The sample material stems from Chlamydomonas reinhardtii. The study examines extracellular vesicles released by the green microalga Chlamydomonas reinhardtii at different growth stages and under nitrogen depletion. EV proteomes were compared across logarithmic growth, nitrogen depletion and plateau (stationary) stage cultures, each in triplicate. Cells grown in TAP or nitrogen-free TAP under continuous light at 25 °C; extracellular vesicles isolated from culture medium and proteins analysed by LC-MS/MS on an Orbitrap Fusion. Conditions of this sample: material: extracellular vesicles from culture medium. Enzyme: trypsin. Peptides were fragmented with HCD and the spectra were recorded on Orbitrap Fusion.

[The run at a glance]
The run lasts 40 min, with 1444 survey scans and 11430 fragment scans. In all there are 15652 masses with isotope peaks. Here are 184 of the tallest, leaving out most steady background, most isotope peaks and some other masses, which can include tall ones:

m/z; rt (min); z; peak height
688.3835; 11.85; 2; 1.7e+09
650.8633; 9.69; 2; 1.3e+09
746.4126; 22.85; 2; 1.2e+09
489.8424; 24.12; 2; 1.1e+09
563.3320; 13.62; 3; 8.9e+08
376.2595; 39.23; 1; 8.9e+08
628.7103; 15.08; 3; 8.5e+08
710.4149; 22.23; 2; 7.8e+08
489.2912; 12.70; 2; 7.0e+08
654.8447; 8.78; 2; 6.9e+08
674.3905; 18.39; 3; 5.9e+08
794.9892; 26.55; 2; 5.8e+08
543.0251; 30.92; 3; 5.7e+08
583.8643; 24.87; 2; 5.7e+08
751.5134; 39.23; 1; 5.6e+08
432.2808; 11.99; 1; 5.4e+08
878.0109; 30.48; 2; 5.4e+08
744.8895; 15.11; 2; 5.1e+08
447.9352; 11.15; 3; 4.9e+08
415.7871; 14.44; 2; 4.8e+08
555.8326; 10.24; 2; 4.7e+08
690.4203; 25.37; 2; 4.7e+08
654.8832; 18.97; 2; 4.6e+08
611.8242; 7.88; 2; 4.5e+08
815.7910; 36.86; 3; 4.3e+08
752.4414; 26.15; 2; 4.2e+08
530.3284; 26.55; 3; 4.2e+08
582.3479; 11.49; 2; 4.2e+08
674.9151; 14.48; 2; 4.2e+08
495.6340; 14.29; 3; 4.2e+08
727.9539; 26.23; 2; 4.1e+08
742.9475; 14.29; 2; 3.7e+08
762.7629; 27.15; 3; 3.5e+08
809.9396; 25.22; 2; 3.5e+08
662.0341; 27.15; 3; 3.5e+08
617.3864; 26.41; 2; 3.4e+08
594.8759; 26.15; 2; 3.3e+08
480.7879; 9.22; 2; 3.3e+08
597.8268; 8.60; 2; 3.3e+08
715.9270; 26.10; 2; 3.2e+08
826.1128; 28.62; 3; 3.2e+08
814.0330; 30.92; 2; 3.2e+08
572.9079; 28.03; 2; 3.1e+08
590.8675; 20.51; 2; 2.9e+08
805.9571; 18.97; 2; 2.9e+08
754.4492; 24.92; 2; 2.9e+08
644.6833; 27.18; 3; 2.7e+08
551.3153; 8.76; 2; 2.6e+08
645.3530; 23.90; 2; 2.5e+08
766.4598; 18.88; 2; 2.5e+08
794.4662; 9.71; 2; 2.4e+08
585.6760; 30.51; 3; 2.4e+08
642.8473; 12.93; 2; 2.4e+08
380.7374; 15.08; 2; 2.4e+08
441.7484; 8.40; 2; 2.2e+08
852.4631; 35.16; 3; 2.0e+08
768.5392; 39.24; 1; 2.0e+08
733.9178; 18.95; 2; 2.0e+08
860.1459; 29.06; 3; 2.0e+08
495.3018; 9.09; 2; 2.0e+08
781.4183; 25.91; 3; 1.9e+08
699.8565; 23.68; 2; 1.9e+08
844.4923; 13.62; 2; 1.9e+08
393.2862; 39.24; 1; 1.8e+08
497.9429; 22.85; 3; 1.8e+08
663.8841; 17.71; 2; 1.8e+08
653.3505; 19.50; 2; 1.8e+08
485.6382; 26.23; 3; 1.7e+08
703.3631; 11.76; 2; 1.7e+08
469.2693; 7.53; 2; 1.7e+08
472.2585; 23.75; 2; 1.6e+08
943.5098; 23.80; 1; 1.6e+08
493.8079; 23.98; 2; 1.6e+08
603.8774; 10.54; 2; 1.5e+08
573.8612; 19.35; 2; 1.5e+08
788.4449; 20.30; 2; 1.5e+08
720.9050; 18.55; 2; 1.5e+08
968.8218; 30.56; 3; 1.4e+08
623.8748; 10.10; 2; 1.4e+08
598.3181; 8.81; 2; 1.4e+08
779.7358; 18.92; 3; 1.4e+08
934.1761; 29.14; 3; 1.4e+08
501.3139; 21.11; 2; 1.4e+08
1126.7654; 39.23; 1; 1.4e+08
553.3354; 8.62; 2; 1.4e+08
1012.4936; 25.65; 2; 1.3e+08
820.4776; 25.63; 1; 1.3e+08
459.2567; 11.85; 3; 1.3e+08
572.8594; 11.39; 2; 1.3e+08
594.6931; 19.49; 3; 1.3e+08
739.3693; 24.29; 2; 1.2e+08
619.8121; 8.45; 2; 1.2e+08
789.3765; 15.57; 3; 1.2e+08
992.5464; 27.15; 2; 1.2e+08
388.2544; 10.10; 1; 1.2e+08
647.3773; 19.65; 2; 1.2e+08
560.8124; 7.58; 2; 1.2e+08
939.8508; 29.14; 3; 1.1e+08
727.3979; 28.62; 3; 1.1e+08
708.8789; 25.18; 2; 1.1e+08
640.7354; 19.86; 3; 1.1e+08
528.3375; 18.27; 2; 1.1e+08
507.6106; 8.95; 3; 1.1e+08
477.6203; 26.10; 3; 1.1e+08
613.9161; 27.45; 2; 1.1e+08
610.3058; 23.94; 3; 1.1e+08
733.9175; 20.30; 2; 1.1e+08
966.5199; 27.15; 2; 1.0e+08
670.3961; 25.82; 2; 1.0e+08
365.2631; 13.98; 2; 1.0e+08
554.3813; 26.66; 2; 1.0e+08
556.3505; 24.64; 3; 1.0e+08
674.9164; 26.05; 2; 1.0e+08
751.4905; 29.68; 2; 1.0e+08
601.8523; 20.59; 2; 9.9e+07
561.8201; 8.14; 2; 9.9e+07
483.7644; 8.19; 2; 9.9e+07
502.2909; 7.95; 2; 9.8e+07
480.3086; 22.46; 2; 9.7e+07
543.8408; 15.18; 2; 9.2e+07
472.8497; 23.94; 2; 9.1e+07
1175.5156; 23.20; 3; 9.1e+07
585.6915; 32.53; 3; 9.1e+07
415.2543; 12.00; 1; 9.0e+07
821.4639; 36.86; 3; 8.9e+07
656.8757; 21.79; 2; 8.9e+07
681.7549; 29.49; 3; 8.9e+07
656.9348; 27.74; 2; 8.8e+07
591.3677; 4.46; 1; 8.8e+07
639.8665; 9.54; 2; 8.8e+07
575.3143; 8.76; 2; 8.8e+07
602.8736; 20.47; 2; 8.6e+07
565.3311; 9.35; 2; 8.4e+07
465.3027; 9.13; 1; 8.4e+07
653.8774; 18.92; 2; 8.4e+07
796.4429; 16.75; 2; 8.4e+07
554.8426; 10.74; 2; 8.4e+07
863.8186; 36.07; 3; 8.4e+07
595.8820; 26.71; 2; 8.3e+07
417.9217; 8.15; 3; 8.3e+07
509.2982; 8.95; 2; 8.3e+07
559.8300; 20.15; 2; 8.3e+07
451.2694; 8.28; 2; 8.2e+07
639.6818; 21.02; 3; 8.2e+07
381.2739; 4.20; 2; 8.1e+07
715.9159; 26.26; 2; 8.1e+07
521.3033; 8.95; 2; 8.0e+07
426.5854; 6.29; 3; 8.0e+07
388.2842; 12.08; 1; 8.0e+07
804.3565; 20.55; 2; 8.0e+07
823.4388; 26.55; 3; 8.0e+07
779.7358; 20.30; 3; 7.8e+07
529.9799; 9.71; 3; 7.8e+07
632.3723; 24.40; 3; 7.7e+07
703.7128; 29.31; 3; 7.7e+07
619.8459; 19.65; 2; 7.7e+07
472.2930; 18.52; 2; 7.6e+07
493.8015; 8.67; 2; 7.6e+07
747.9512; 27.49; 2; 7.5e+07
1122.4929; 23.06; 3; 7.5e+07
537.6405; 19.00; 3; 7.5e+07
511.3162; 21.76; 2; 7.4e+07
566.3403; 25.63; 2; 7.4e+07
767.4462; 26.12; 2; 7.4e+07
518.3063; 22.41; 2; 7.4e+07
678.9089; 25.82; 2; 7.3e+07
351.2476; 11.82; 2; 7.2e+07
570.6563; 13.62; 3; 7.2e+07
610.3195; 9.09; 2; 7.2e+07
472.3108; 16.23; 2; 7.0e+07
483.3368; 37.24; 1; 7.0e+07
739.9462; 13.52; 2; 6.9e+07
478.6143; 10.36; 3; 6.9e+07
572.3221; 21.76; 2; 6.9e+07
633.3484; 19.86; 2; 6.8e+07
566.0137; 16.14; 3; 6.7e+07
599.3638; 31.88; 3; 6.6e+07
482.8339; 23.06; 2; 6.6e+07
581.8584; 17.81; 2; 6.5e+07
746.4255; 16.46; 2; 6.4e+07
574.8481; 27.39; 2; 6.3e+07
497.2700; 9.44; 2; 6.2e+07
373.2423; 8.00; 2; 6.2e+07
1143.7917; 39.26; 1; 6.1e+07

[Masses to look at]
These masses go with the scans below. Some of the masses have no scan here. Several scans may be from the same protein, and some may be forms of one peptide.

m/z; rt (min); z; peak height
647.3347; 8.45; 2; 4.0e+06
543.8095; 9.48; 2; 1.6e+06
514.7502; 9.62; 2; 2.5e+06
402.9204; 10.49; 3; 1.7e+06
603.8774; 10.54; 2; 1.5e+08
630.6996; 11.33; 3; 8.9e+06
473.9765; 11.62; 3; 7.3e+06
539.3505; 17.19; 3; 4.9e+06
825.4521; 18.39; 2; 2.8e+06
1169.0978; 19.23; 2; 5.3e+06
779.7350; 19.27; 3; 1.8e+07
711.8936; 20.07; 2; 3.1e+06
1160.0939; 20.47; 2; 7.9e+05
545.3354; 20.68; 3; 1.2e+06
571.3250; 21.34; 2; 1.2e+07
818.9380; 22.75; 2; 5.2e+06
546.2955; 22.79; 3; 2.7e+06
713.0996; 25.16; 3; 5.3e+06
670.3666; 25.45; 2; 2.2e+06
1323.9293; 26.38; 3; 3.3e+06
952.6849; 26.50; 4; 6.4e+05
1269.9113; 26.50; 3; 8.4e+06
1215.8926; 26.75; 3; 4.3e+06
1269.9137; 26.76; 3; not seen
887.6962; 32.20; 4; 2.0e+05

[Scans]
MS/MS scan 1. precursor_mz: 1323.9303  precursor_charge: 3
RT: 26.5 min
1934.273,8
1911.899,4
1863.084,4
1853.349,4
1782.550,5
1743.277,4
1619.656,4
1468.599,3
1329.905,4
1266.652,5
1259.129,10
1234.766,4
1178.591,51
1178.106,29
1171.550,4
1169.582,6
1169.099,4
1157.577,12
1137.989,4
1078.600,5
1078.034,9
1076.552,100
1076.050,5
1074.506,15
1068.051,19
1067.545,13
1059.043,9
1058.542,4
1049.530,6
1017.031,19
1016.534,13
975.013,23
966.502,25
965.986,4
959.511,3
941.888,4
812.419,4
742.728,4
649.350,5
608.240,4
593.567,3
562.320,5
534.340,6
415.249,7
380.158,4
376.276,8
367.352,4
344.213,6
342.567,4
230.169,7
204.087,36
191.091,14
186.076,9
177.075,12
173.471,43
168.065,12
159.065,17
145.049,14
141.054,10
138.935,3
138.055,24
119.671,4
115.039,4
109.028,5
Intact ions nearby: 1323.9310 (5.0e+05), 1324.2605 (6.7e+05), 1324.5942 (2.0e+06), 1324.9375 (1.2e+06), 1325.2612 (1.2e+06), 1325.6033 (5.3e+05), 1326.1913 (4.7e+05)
What it could be:
  (+229.16)-NAFSYFDLNNGTK(+229.16), glycosylated (about 2020 Da of glycan, composition uncertain), taking the precursor as the M+1 isotope peak - 90%
Matched peaks:
  138.055 HexNAc fragment oxonium
  168.065 HexNAc-2H2O oxonium
  186.076 HexNAc-H2O oxonium
  204.087 HexNAc oxonium
  230.169 whole tag
  344.213 b1
  376.276 y1
  415.249 b2
  534.340 y3
  562.320 b3
  649.350 b4
  812.419 b5
  975.013 Y0^2
  1074.506 b7
  1076.552 Y1^2
  1169.582 b8-H2O
  1178.106 Y2^2
  1259.129 Y3^2

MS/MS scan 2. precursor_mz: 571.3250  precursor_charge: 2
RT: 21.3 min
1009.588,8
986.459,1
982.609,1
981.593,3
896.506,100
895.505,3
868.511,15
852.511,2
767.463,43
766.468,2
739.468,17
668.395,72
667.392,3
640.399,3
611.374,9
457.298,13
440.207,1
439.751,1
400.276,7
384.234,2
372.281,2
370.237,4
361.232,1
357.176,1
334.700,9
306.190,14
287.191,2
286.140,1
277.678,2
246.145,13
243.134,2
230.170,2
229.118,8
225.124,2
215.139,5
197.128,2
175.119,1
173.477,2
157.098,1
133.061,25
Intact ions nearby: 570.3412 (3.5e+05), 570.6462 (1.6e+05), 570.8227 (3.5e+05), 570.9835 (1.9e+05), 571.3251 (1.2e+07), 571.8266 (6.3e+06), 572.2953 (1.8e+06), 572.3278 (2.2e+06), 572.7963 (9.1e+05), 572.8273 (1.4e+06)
What it could be:
  (+229.16)-GLGPGGVELN - 99%
Matched peaks:
  133.061 y1
  157.098 GV internal
  215.139 EL-CO internal
  225.124 EL-H2O internal
  229.118 y2-NH3
  230.170 whole tag
  243.134 EL internal
  246.145 y2
  286.140 GVE internal
  287.191 b1
  357.176 y3-H2O
  372.281 a2
  400.276 b2
  457.298 b3
  611.374 b5
  640.399 a6
  668.395 b6
  739.468 a7
  767.463 b7
  868.511 a8
  896.506 b8
  981.593 a9
  1009.588 b9

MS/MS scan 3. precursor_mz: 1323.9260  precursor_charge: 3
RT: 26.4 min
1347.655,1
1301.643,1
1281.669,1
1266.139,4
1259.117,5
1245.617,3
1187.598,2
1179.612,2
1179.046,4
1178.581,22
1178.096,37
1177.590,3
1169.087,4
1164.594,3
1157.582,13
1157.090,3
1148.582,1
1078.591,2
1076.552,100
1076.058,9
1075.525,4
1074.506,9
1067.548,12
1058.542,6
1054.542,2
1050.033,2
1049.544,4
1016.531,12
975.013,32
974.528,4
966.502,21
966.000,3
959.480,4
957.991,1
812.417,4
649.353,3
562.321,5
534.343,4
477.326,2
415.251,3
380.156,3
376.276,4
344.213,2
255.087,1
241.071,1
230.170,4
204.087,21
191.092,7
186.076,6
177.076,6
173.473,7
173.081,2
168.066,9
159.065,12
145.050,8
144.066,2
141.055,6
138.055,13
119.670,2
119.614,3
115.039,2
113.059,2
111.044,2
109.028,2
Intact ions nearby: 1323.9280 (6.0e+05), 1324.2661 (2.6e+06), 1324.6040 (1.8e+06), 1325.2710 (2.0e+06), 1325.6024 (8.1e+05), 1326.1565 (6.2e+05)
What it could be:
  (+229.16)-NAFSYFDLNNGTK(+229.16) plus an N-glycan near 2020 Da; its composition is open, taking the precursor as the M+1 isotope peak - 90%
Matched peaks:
  138.055 HexNAc fragment oxonium
  144.066 HexNAc fragment oxonium
  168.066 HexNAc-2H2O oxonium
  186.076 HexNAc-H2O oxonium
  204.087 HexNAc oxonium
  230.170 whole tag
  344.213 b1
  376.276 y1
  415.251 b2
  477.326 y2
  534.343 y3
  562.321 b3
  649.353 b4
  812.417 b5
  959.480 b6
  975.013 Y0^2
  1074.506 b7
  1076.552 Y1^2
  1178.096 Y2^2
  1187.598 b8
  1259.117 Y3^2
  1301.643 b9

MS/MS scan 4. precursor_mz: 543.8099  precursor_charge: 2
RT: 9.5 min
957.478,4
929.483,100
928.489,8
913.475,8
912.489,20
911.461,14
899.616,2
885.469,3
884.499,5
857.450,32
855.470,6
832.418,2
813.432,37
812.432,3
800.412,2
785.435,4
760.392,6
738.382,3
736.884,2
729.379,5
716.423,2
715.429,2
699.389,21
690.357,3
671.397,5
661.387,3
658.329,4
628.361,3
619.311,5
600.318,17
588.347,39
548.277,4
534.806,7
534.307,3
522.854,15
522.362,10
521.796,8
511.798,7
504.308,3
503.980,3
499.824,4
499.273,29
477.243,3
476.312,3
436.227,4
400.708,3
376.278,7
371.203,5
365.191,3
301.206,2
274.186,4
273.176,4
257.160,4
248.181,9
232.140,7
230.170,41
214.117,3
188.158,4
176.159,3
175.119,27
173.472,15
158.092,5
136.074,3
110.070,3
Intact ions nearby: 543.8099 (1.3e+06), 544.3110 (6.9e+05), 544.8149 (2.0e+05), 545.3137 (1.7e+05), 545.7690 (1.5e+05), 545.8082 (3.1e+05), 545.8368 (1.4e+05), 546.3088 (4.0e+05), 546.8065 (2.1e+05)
What it could be:
  (+229.16)-PGDTVNVR - 99%
Matched peaks:
  158.092 y1-NH3
  175.119 y1
  230.170 whole tag
  257.160 y2-NH3
  274.186 y2
  371.203 y3-NH3
  499.273 b3
  534.806 precursor-H2O^2
  588.347 y5
  600.318 b4
  671.397 a5
  699.389 b5
  760.392 y7
  785.435 a6
  813.432 b6

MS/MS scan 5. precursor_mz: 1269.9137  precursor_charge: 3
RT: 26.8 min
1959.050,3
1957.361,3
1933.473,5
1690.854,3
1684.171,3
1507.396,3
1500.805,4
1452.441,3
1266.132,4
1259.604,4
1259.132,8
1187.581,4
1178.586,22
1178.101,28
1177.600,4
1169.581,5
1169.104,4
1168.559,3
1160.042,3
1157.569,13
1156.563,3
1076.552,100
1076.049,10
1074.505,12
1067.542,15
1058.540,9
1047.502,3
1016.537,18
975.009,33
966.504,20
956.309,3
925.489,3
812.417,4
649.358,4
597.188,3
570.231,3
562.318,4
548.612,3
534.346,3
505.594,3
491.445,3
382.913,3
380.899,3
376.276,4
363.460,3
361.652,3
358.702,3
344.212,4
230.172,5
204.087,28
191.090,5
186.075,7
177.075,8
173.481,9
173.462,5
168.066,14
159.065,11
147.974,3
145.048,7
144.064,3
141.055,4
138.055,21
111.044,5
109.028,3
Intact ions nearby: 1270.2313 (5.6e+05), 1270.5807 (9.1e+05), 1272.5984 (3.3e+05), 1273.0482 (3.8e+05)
What it could be:
  (+229.16)-NAFSYFDLNNGTK(+229.16) plus an N-glycan near 1858 Da; its composition is open, taking the precursor as the M+1 isotope peak - 90%
Matched peaks:
  138.055 HexNAc fragment oxonium
  144.064 HexNAc fragment oxonium
  168.066 HexNAc-2H2O oxonium
  186.075 HexNAc-H2O oxonium
  204.087 HexNAc oxonium
  230.172 whole tag
  344.212 b1
  376.276 y1
  534.346 y3
  562.318 b3
  649.358 b4
  812.417 b5
  975.009 Y0^2
  1074.505 b7
  1076.552 Y1^2
  1169.581 b8-H2O
  1178.101 Y2^2
  1187.581 b8
  1259.132 Y3^2

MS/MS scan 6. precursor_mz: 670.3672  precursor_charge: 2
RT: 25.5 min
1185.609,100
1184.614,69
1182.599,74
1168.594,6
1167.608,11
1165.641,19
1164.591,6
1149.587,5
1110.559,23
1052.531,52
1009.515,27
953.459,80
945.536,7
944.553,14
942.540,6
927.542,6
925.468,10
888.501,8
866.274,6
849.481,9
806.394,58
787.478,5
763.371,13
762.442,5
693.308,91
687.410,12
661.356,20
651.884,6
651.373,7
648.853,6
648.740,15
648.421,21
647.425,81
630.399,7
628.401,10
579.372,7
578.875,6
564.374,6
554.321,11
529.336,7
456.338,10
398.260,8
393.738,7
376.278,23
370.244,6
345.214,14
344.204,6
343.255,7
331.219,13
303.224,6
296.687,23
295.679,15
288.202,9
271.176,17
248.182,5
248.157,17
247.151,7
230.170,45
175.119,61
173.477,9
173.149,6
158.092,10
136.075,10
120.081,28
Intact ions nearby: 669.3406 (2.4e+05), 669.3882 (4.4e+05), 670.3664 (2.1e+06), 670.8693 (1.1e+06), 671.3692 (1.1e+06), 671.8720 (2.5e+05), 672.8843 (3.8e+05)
What it could be:
  (+229.16)-TC(+57.02)SDLFVLR - 99%
Matched peaks:
  120.081 imm(F)
  158.092 y1-NH3
  175.119 y1
  230.170 whole tag
  271.176 y2-NH3
  288.202 y2
  303.224 a1
  331.219 b1
  370.244 y3-NH3
  630.399 y5-NH3
  647.425 y5
  661.356 precursor-H2O^2
  693.308 b4
  806.394 b5
  849.481 y7
  925.468 a6
  953.459 b6
  1009.515 y8
  1052.531 b7

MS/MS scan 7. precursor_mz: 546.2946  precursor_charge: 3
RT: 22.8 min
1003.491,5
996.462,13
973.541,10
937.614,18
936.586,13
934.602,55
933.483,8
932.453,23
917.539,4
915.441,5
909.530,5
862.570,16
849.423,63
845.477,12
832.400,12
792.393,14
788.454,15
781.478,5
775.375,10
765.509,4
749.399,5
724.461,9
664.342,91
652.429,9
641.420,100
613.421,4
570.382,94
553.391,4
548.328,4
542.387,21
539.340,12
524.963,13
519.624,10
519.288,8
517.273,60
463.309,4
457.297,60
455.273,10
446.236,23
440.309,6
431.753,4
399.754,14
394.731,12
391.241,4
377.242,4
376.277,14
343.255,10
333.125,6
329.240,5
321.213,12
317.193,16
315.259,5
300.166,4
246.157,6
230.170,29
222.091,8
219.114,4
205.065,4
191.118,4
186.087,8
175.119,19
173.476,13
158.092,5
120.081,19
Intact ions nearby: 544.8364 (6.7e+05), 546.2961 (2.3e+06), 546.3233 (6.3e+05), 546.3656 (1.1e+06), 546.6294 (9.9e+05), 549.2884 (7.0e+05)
What it could be:
  (+229.16)-LNIAM(+15.99)GQFAEAAR - 99%
Matched peaks:
  120.081 imm(F)
  158.092 y1-NH3
  175.119 y1
  186.087 GQ internal
  191.118 FA-CO internal
  205.065 M(+15.99)G internal
  219.114 FA internal
  230.170 whole tag
  246.157 y2
  300.166 y3-NH3
  315.259 a1
  317.193 y3
  333.125 M(+15.99)GQ internal
  343.255 b1
  446.236 y4
  457.297 b2
  517.273 y5
  524.963 precursor-CH4SO^3
  542.387 a3
  570.382 b3
  613.421 a4
  641.420 b4
  664.342 y6
  724.461 b5-CH4SO
  775.375 y7-NH3
  781.478 b6-CH4SO
  788.454 b5
  832.400 y8-NH3
  845.477 b6
  849.423 y8
  973.541 b7
  996.462 y9
  1003.491 y10-CH4SO

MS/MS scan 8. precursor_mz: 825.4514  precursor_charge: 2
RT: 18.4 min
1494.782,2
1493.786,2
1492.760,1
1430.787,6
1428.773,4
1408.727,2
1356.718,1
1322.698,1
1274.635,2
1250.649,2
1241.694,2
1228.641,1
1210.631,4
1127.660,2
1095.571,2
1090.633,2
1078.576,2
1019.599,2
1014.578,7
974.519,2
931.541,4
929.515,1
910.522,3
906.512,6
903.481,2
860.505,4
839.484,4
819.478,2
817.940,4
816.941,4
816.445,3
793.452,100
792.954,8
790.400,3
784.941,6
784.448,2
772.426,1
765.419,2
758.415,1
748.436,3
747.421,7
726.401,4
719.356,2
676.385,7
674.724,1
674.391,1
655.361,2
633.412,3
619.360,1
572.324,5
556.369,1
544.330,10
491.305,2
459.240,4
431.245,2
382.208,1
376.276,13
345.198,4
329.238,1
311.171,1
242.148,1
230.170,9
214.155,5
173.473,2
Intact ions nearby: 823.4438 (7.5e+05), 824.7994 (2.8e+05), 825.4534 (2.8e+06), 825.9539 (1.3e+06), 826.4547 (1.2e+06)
What it could be:
  (+229.16)-DNIM(+15.99)ALAGQDK(+229.16) - 99%
Matched peaks:
  230.170 whole tag
  242.148 LAG internal
  345.198 b1
  376.276 y1
  431.245 a2
  459.240 b2
  491.305 y2
  544.330 a3
  572.324 b3
  619.360 y3
  655.361 b4-CH4SO
  676.385 y4
  719.356 b4
  726.401 b5-CH4SO
  747.421 y5
  790.400 b5
  793.452 precursor-CH4SO^2
  816.445 precursor-H2O^2
  816.941 precursor-NH3^2
  839.484 b6-CH4SO
  860.505 y6
  903.481 b6
  910.522 b7-CH4SO
  931.541 y7
  974.519 b7
  1014.578 y8-CH4SO
  1078.576 y8
  1127.660 y9-CH4SO
  1210.631 b10-CH4SO
  1274.635 b10

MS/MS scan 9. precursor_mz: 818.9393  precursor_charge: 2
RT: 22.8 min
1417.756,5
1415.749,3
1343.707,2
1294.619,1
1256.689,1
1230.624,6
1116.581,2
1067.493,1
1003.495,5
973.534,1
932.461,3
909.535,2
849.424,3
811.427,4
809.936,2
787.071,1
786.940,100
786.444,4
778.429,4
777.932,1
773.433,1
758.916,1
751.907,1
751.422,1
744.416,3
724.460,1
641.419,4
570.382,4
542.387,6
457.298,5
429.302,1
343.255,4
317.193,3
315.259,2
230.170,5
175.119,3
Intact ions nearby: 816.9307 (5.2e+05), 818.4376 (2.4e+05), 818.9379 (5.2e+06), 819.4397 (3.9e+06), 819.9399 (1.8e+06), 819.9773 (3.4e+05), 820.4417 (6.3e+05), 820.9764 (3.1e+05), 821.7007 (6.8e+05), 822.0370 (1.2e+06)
Same neutral mass as scan 7, at another charge and at about the same time. Shared peaks include that scan's b1, b2, b3, b4, b7, y1, y3 and y8.
What it could be:
  (+229.16)-LNIAM(+15.99)GQFAEAAR - 99%
Matched peaks:
  175.119 y1
  230.170 whole tag
  315.259 a1
  317.193 y3
  343.255 b1
  429.302 a2
  457.298 b2
  542.387 a3
  570.382 b3
  641.419 b4
  724.460 b5-CH4SO
  786.940 precursor-CH4SO^2
  809.936 precursor-H2O^2
  849.424 y8
  909.535 b7-CH4SO
  932.461 y9-CH4SO
  973.534 b7
  1003.495 y10-CH4SO
  1067.493 y10
  1116.581 y11-CH4SO
  1230.624 y12-CH4SO
  1256.689 b10-CH4SO
  1294.619 y12

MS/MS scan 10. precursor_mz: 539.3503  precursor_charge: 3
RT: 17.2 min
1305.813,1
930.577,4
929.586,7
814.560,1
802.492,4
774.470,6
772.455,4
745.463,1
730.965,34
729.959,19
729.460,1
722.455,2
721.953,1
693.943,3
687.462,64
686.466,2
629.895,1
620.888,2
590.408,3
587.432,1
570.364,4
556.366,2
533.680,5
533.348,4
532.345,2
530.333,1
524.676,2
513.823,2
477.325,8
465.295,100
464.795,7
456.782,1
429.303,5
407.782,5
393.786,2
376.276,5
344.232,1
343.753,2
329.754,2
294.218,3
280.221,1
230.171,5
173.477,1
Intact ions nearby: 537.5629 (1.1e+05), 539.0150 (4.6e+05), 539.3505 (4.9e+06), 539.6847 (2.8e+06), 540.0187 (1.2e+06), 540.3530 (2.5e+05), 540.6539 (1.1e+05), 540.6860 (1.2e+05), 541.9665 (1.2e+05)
What it could be:
  (+229.16)-K(+229.16)VQDPLTK(+229.16) - 99%
Matched peaks:
  230.171 whole tag
  294.218 b1^2
  343.753 b2^2
  344.232 y4^2
  376.276 y1
  407.782 b3^2
  456.782 b4-NH3^2
  465.295 b4^2
  477.325 y2
  513.823 b5^2
  533.348 precursor-H2O^3
  533.680 precursor-NH3^3
  570.364 b6^2
  587.432 b1
  590.408 y3
  620.888 b7^2
  687.462 y4
  802.492 y5
  814.560 b3
  929.586 b4

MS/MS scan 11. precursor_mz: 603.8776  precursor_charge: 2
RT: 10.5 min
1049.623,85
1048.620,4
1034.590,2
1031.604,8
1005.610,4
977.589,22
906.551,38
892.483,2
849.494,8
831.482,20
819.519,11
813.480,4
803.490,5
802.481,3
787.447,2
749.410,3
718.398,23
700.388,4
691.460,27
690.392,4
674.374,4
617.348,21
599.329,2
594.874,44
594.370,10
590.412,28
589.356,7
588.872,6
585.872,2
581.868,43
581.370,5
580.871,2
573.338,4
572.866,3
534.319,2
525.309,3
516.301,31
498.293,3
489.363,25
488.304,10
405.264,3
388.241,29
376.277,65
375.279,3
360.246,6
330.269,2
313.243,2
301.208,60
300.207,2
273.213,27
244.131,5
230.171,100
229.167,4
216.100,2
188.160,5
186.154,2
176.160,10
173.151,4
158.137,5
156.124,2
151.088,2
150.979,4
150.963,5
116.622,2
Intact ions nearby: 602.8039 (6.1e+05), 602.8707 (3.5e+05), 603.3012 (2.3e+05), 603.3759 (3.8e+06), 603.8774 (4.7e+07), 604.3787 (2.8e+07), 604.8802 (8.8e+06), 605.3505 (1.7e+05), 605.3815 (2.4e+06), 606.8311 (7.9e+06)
What it could be:
  (+229.16)-ASQTTLK(+229.16) - 99%
Matched peaks:
  216.100 SQ internal
  230.171 whole tag
  273.213 a1
  301.208 b1
  360.246 a2
  376.277 y1
  388.241 b2
  488.304 a3
  489.363 y2
  498.293 b3-H2O
  516.301 b3
  589.356 a4
  590.412 y3
  594.874 precursor-H2O^2
  617.348 b4
  691.460 y4
  700.388 b5-H2O
  718.398 b5
  803.490 a6
  819.519 y5
  831.482 b6
  906.551 y6

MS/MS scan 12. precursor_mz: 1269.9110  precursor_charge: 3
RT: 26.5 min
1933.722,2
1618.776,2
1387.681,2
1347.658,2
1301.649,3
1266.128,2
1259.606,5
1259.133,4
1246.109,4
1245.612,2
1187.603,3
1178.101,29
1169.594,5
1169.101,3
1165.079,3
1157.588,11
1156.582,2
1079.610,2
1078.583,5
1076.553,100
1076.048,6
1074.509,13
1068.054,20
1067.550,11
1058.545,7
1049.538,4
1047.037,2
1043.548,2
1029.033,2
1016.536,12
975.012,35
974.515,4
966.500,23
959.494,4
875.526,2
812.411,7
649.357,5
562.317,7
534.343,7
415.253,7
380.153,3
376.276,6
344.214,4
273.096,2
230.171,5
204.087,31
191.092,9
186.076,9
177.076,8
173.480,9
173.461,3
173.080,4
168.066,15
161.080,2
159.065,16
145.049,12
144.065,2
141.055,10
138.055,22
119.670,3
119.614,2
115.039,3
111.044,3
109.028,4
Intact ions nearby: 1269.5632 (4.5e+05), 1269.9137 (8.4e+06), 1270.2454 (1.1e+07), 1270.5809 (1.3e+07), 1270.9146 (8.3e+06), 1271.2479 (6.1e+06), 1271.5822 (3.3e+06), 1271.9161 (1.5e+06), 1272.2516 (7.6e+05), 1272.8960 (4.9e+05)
What it could be:
  (+229.16)-NAFSYFDLNNGTK(+229.16), glycosylated (about 1858 Da of glycan, composition uncertain), taking the precursor as the M+1 isotope peak - 90%
Matched peaks:
  138.055 HexNAc fragment oxonium
  144.065 HexNAc fragment oxonium
  168.066 HexNAc-2H2O oxonium
  186.076 HexNAc-H2O oxonium
  204.087 HexNAc oxonium
  230.171 whole tag
  344.214 b1
  376.276 y1
  415.253 b2
  534.343 y3
  562.317 b3
  649.357 b4
  812.411 b5
  875.526 y6
  959.494 b6
  975.012 Y0^2
  1074.509 b7
  1076.553 Y1^2
  1169.594 b8-H2O
  1178.101 Y2^2
  1187.603 b8
  1259.133 Y3^2
  1301.649 b9
  1387.681 y10

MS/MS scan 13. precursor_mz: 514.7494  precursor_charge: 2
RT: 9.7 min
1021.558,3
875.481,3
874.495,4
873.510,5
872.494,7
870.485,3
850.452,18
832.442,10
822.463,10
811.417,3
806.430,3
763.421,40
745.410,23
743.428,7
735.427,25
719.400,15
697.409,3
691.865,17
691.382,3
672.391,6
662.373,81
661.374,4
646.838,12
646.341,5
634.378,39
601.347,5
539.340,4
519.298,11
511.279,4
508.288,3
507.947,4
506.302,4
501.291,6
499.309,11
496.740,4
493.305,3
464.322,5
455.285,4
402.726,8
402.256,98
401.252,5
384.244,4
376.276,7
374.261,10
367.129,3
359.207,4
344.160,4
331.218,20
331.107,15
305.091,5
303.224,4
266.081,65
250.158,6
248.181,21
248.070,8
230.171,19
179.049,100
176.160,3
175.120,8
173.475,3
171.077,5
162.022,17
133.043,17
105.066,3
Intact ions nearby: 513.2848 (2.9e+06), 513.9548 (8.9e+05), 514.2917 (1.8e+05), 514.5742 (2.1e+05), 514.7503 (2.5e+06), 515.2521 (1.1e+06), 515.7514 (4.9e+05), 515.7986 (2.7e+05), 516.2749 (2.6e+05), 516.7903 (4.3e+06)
What it could be:
  (+229.16)-TAPYTSC(+57.02) - 99%
Matched peaks:
  133.043 imm(C(cam))
  179.049 y1
  230.171 whole tag
  248.070 y2-H2O
  266.081 y2
  303.224 a1
  331.218 b1
  367.129 y3
  374.261 a2
  384.244 b2-H2O
  402.256 b2
  499.309 b3
  634.378 a4
  662.373 b4
  735.427 a5
  745.410 b5-H2O
  763.421 b5
  822.463 a6
  832.442 b6-H2O
  850.452 b6

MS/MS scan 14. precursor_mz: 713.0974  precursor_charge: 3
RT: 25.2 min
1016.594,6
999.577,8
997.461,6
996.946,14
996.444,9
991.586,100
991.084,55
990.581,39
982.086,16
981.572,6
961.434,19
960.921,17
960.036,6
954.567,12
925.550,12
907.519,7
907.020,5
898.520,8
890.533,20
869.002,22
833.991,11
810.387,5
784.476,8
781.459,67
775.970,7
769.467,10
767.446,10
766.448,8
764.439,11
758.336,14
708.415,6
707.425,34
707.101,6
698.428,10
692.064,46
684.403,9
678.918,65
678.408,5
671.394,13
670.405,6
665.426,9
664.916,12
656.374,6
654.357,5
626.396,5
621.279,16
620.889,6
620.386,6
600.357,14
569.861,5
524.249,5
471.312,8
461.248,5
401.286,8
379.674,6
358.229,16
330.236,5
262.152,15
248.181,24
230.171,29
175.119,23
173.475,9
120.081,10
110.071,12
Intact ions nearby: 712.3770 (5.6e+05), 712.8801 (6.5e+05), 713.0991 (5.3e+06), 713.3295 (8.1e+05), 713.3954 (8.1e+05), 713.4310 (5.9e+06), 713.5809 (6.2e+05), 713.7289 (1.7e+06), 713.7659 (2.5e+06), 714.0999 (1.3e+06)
What it could be:
  (+229.16)-QLEALNTK(+229.16)PPGELLR - 99%
Matched peaks:
  175.119 y1
  230.171 whole tag
  330.236 a1
  358.229 b1
  401.286 y3
  471.312 b2
  569.861 y8^2
  600.357 b3
  620.386 y9^2
  620.889 y9^2 13C
  670.405 b8-NH3^2
  671.394 b4
  678.918 b8^2
  684.403 y6
  707.101 precursor-H2O^3
  707.425 precursor-NH3^3
  764.439 y7-NH3
  767.446 b5-NH3
  769.467 y12^2
  775.970 b10^2
  781.459 y7
  784.476 b5
  833.991 y13^2
  869.002 b12^2
  890.533 y14^2
  898.520 b6
  925.550 b13^2
  982.086 b14^2
  999.577 b7

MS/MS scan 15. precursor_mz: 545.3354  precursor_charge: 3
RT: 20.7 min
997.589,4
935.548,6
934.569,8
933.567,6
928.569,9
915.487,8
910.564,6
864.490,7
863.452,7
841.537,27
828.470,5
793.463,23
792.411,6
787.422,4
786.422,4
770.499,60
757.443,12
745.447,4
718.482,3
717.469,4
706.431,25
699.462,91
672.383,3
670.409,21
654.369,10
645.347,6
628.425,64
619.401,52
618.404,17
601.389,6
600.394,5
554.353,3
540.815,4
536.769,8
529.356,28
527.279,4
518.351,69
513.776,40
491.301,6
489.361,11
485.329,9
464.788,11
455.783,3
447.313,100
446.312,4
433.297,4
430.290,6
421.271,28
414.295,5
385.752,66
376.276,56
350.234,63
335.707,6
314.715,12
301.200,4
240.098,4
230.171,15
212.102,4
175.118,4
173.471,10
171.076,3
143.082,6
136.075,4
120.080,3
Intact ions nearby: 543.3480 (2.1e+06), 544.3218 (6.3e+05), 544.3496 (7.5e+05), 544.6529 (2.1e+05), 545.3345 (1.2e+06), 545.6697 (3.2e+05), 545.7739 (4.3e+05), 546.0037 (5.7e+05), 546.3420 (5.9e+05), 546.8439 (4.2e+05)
What it could be:
  (+229.16)-SIVVAAASSTAAK(+229.16) - 99%
Matched peaks:
  143.082 AA internal
  230.171 whole tag
  301.200 y4-H2O^2
  376.276 y1
  430.290 b2
  447.313 y2
  518.351 y3
  529.356 b3
  601.389 y4-H2O
  619.401 y4
  628.425 b4
  699.462 b5
  706.431 y5
  770.499 b6
  793.463 y6
  841.537 b7
  910.564 b8-H2O
  928.569 b8
  997.589 b9-H2O

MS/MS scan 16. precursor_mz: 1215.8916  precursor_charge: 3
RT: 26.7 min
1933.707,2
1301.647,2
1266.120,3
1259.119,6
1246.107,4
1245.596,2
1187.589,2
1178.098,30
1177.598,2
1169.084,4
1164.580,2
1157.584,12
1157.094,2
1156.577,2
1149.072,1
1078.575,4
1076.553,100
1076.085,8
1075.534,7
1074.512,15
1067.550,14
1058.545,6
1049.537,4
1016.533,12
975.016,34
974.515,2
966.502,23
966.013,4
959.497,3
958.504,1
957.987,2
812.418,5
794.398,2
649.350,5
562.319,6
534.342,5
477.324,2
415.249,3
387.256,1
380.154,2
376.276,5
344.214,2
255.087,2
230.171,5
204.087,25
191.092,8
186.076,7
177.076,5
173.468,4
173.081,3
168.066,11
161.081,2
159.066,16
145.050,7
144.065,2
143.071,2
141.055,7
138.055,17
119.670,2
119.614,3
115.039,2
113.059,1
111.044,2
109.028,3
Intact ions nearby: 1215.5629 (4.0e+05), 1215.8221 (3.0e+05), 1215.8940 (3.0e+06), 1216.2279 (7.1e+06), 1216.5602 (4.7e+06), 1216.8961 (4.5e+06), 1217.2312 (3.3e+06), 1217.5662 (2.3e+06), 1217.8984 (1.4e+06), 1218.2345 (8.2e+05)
What it could be:
  (+229.16)-NAFSYFDLNNGTK(+229.16) plus an N-glycan near 1696 Da; its composition is open, taking the precursor as the M+1 isotope peak - 90%
Matched peaks:
  138.055 HexNAc fragment oxonium
  144.065 HexNAc fragment oxonium
  168.066 HexNAc-2H2O oxonium
  186.076 HexNAc-H2O oxonium
  204.087 HexNAc oxonium
  230.171 whole tag
  344.214 b1
  376.276 y1
  387.256 a2
  415.249 b2
  477.324 y2
  534.342 y3
  562.319 b3
  649.350 b4
  794.398 b5-H2O
  812.418 b5
  959.497 b6
  975.016 Y0^2
  1074.512 b7
  1076.553 Y1^2
  1178.098 Y2^2
  1187.589 b8
  1259.119 Y3^2
  1301.647 b9

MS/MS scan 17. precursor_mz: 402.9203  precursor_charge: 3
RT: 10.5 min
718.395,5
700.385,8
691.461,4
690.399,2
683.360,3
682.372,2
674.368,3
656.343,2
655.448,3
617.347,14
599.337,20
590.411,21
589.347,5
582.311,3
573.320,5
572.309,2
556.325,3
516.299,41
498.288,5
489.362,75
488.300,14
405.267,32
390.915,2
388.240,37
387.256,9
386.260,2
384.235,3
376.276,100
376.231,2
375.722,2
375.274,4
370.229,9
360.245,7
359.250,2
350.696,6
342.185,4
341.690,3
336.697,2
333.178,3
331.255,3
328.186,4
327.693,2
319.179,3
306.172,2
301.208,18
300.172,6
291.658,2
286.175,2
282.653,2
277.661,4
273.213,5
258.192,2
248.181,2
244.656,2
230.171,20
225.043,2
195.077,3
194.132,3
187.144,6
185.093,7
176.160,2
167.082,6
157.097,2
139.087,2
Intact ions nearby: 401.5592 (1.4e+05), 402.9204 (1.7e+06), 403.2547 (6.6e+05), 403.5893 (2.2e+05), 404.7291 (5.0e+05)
Same neutral mass as scan 11, at another charge and at about the same time. Shared peaks include scan 11's b2, b3, b4, b5, y1, y2, y3 and y4.
What it could be:
  (+229.16)-ASQTTLK(+229.16) - 99%
Matched peaks:
  230.171 whole tag
  273.213 a1
  301.208 b1
  359.250 y1-NH3
  360.245 a2
  370.229 b2-H2O
  376.276 y1
  388.240 b2
  488.300 a3
  489.362 y2
  498.288 b3-H2O
  516.299 b3
  590.411 y3
  599.337 b4-H2O
  617.347 b4
  690.399 a5
  691.461 y4
  700.385 b5-H2O
  718.395 b5

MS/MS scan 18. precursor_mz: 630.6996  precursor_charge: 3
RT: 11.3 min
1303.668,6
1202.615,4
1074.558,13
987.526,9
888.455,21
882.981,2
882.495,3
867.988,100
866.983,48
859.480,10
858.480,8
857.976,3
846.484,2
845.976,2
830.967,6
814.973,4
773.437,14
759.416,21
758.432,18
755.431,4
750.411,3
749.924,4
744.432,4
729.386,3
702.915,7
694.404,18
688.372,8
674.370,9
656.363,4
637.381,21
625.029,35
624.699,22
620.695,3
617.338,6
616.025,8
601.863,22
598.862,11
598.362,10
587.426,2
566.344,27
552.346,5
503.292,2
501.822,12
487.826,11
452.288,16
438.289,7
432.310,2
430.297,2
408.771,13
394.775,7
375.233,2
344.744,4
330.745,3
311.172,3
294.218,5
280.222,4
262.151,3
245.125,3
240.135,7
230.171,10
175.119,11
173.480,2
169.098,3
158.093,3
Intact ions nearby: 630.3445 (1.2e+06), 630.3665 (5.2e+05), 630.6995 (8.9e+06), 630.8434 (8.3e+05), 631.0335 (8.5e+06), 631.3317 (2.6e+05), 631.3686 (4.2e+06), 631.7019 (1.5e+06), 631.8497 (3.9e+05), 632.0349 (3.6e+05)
What it could be:
  (+229.16)-K(+229.16)TQSVEAANQLSR - 99%
Matched peaks:
  158.093 y1-NH3
  175.119 y1
  230.171 whole tag
  245.125 y2-NH3
  262.151 y2
  294.218 b1^2
  344.744 b2^2
  375.233 y3
  408.771 b3^2
  452.288 b4^2
  501.822 b5^2
  503.292 y4
  566.344 b6^2
  587.426 b1
  601.863 b7^2
  617.338 y5
  624.699 precursor-H2O^3
  625.029 precursor-NH3^3
  637.381 b8^2
  688.372 y6
  694.404 b9^2
  749.924 b10-NH3^2
  758.432 b10^2
  759.416 y7
  814.973 b11^2
  888.455 y8
  987.526 y9
  1074.558 y10
  1202.615 y11
  1303.668 y12

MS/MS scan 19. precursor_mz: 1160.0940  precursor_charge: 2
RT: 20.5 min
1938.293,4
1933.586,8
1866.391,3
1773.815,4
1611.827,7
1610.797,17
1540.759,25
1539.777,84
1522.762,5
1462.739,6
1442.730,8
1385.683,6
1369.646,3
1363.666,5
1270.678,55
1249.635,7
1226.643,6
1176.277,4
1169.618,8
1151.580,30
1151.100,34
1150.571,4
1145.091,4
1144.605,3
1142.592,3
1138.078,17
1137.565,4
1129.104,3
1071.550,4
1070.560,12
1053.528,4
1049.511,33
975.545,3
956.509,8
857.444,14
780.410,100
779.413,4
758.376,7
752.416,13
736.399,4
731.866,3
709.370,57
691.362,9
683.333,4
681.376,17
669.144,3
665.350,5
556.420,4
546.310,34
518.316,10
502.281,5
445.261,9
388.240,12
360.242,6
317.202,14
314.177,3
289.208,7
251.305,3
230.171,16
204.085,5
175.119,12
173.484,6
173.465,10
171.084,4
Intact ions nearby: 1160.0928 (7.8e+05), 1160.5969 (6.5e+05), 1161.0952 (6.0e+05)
What it could be:
  (+229.16)-SAGTYAPGDTVNVVN(-17.03)GQSTLR - 55%
  (+229.16)-SAGTYAPGDTVNVVNGQ(-17.03)STLR - 15%
Matched peaks under the best match:
  175.119 y1
  230.171 whole tag
  289.208 a1
  317.202 b1
  360.242 a2
  388.240 b2
  445.261 b3
  518.316 a4
  546.310 b4
  681.376 a5
  691.362 b5-H2O
  709.370 b5
  752.416 a6
  758.376 y7
  780.410 b6
  857.444 y8
  956.509 y9
  1049.511 b9
  1053.528 y10-NH3
  1070.560 y10
  1150.571 b10
  1151.100 precursor-H2O^2
  1151.580 precursor-NH3^2
  1169.618 y11
  1249.635 b11
  1270.678 y12
  1363.666 b12
  1385.683 y13
  1442.730 y14
  1462.739 b13
  1522.762 y15-NH3
  1539.777 y15
  1610.797 y16

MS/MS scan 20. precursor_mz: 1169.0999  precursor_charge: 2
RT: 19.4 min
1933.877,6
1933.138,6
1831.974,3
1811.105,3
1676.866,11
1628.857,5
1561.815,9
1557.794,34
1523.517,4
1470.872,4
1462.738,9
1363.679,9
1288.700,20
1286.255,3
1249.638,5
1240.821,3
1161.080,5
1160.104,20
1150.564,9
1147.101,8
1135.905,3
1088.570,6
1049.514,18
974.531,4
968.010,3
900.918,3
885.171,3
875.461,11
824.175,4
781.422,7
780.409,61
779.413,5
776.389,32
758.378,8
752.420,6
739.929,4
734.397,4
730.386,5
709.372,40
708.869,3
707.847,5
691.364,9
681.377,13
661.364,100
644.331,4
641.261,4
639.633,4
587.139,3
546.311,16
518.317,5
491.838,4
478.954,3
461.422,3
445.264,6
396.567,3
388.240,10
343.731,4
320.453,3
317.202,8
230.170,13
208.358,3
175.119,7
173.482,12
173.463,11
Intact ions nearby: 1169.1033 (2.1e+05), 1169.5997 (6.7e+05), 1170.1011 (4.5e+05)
What it could be:
  (+229.16)-SAGTYAPGDTVNVVN(+0.98)GQSTLR - 99%
Matched peaks:
  175.119 y1
  230.170 whole tag
  317.202 b1
  388.240 b2
  445.264 b3
  518.317 a4
  546.311 b4
  644.331 y6-NH3
  661.364 y6
  681.377 a5
  691.364 b5-H2O
  709.372 b5
  752.420 a6
  758.378 y7-H2O
  776.389 y7
  780.409 b6
  875.461 y8
  974.531 y9
  1049.514 b9
  1088.570 y10
  1150.564 b10
  1160.104 precursor-H2O^2
  1249.638 b11
  1288.700 y12
  1363.679 b12
  1462.738 b13
  1557.794 y15
  1561.815 b14
  1676.866 b15

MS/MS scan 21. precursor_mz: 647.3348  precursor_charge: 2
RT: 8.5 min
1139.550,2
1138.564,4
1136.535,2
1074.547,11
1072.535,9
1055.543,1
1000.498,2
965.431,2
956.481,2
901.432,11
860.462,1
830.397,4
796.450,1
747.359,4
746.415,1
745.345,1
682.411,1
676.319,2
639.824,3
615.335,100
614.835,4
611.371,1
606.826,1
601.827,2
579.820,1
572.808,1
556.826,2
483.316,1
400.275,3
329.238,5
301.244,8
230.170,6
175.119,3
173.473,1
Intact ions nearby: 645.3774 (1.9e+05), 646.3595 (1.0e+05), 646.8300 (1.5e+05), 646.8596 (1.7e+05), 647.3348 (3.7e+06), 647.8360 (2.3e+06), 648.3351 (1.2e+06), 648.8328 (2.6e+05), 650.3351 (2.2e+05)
What it could be:
  (+229.16)-VAM(+15.99)AGANC(+57.02)VR - 90%
Matched peaks:
  175.119 y1
  230.170 whole tag
  301.244 a1
  329.238 b1
  400.275 b2
  483.316 b3-CH4SO
  611.371 b5-CH4SO
  615.335 precursor-CH4SO^2
  676.319 y6
  682.411 b6-CH4SO
  746.415 b6
  747.359 y7
  796.450 b7-CH4SO
  830.397 y8-CH4SO
  860.462 b7
  901.432 y9-CH4SO
  956.481 b8-CH4SO
  965.431 y9

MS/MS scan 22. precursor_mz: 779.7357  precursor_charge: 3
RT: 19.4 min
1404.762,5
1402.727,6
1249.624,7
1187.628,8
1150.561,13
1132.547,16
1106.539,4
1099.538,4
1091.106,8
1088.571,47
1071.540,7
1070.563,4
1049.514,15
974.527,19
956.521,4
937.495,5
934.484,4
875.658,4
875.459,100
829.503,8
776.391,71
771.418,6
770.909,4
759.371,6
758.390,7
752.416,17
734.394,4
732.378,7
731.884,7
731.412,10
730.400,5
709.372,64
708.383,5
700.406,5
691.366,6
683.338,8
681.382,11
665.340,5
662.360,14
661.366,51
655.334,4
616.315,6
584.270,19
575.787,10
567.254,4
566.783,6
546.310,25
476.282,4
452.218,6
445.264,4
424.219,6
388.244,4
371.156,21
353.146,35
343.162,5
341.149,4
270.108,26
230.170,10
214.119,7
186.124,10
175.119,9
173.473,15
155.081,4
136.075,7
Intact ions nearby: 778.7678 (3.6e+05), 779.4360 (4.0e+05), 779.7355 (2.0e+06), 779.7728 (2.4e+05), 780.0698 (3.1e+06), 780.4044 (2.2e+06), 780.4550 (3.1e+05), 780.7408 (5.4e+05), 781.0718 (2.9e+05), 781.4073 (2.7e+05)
Same neutral mass as scan 20, in a different charge state and at about the same time. Recurring here: scan 20's b10, b11, y1, y6, y7, y8, y9 and y10.
What it could be:
  (+229.16)-SAGTYAPGDTVNVVN(+0.98)GQSTLR - 98%
Matched peaks:
  136.075 imm(Y)
  155.081 PG internal
  175.119 y1
  186.124 y3-H2O^2
  214.119 VN internal
  230.170 whole tag
  270.108 PGD internal
  341.149 APGD internal
  371.156 PGDT internal
  388.244 b2
  445.264 b3
  476.282 y4
  546.310 b4
  584.270 PGDTVN internal
  661.366 y6
  681.382 a5
  691.366 b5-H2O
  709.372 b5
  759.371 y7-NH3
  776.391 y7
  875.459 y8
  934.484 b8
  956.521 y9-H2O
  974.527 y9
  1049.514 b9
  1070.563 y10-H2O
  1071.540 y10-NH3
  1088.571 y10
  1132.547 b10-H2O
  1150.561 b10
  1187.628 y11
  1249.624 b11

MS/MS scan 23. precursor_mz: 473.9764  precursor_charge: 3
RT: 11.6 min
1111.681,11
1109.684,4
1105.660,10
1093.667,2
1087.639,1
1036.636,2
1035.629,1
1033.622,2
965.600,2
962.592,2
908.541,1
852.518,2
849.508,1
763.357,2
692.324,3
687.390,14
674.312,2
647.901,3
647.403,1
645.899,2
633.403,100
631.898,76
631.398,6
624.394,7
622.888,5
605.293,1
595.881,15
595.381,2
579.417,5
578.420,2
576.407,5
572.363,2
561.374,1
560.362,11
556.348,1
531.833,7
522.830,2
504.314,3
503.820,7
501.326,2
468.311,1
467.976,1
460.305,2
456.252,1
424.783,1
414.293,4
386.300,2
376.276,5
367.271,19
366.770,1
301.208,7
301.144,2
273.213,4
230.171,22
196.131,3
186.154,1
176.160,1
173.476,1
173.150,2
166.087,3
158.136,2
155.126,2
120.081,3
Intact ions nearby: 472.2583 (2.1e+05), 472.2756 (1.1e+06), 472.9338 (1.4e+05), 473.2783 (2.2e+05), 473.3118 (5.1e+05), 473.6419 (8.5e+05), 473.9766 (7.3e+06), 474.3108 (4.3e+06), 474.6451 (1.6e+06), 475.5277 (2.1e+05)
What it could be:
  (+229.16)-ALSADK(+229.16)K(+229.16) - 99%
Matched peaks:
  230.171 whole tag
  273.213 a1
  301.208 b1
  367.271 y2^2
  376.276 y1
  386.300 a2
  414.293 b2
  424.783 y3^2
  460.305 y4^2
  467.976 precursor-H2O^3
  468.311 precursor-H2O^3 13C
  501.326 b3
  503.820 y5^2
  522.830 b6^2
  560.362 y6^2
  572.363 b4
  687.390 b5

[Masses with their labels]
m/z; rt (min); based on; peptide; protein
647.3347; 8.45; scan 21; (+229.16)-VAM(+15.99)AGANC(+57.02)VR; IFT144
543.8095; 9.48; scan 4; (+229.16)-PGDTVNVR; Uncharacterized protein (A0A2K3CNK7)
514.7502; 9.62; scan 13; (+229.16)-TAPYTSC(+57.02); Uncharacterized protein (A0A2K3CNK7)
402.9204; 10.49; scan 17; (+229.16)-ASQTTLK(+229.16); Uncharacterized protein (A0A2K3CNK7)
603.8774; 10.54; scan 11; (+229.16)-ASQTTLK(+229.16); Uncharacterized protein (A0A2K3CNK7)
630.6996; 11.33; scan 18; (+229.16)-K(+229.16)TQSVEAANQLSR; IFT144
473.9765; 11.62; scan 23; (+229.16)-ALSADK(+229.16)K(+229.16); Uncharacterized protein (A0A2K3CNK7)
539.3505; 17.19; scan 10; (+229.16)-K(+229.16)VQDPLTK(+229.16); IFT144
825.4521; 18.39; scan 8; (+229.16)-DNIM(+15.99)ALAGQDK(+229.16); IFT144
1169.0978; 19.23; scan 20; (+229.16)-SAGTYAPGDTVNVVN(+0.98)GQSTLR; Uncharacterized protein (A0A2K3CNK7)
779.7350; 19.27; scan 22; (+229.16)-SAGTYAPGDTVNVVN(+0.98)GQSTLR; Uncharacterized protein (A0A2K3CNK7)
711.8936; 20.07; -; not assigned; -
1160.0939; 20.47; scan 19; (+229.16)-SAGTYAPGDTVNVVN(-17.03)GQSTLR (uncertain); Uncharacterized protein (A0A2K3CNK7), if the peptide is right
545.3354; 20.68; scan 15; (+229.16)-SIVVAAASSTAAK(+229.16); Uncharacterized protein (A0A2K3CNK7)
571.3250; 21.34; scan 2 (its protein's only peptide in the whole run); (+229.16)-GLGPGGVELN; Uncharacterized protein (A0A2K3CRI8) (rests on one peptide)
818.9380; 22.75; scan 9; (+229.16)-LNIAM(+15.99)GQFAEAAR; IFT144
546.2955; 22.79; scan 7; (+229.16)-LNIAM(+15.99)GQFAEAAR; IFT144
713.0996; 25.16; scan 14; (+229.16)-QLEALNTK(+229.16)PPGELLR; IFT144
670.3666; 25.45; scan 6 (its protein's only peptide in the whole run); (+229.16)-TC(+57.02)SDLFVLR; UTP--glucose-1-phosphate uridylyltransferase (A8ITF3) (rests on one peptide)
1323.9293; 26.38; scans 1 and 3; (+229.16)-NAFSYFDLNNGTK(+229.16), glycosylated (about 2020 Da of glycan, composition uncertain), taking the precursor as the M+1 isotope peak; Uncharacterized protein (A0A2K3CNK7)
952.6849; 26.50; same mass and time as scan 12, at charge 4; (+229.16)-NAFSYFDLNNGTK(+229.16) carrying about 1858 Da of N-glycan of unsettled composition, taking the precursor as the M+1 isotope peak; Uncharacterized protein (A0A2K3CNK7)
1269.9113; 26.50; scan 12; (+229.16)-NAFSYFDLNNGTK(+229.16) carrying about 1858 Da of N-glycan of unsettled composition, taking the precursor as the M+1 isotope peak; Uncharacterized protein (A0A2K3CNK7)
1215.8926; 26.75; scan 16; (+229.16)-NAFSYFDLNNGTK(+229.16) carrying about 1696 Da of N-glycan of unsettled composition, taking the precursor as the M+1 isotope peak; Uncharacterized protein (A0A2K3CNK7)
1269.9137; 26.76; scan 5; (+229.16)-NAFSYFDLNNGTK(+229.16) with an N-glycan of about 1858 Da, composition not settled, taking the precursor as the M+1 isotope peak; Uncharacterized protein (A0A2K3CNK7)
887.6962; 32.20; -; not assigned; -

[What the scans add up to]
- Scans 1, 3, 4, 5, 11, 12, 13, 15, 16, 17, 20, 22 and 23: 7 peptides of Uncharacterized protein (CHLRE_18g750047v5, A0A2K3CNK7). These scans cover residues 59-71, 200-220, 482-494, 500-506, 518-525, 635-641 and 708-714 of its 4534 residues. Scan 19 may belong here too.
- Scans 7, 8, 9, 10, 14, 18 and 21: 6 peptides of Intraflagellar transport protein 144 (IFT144, A9XPA7). These scans cover residues 161-171, 302-311, 965-977, 1108-1120, 1148-1162 and 1343-1350 of its 1367 residues.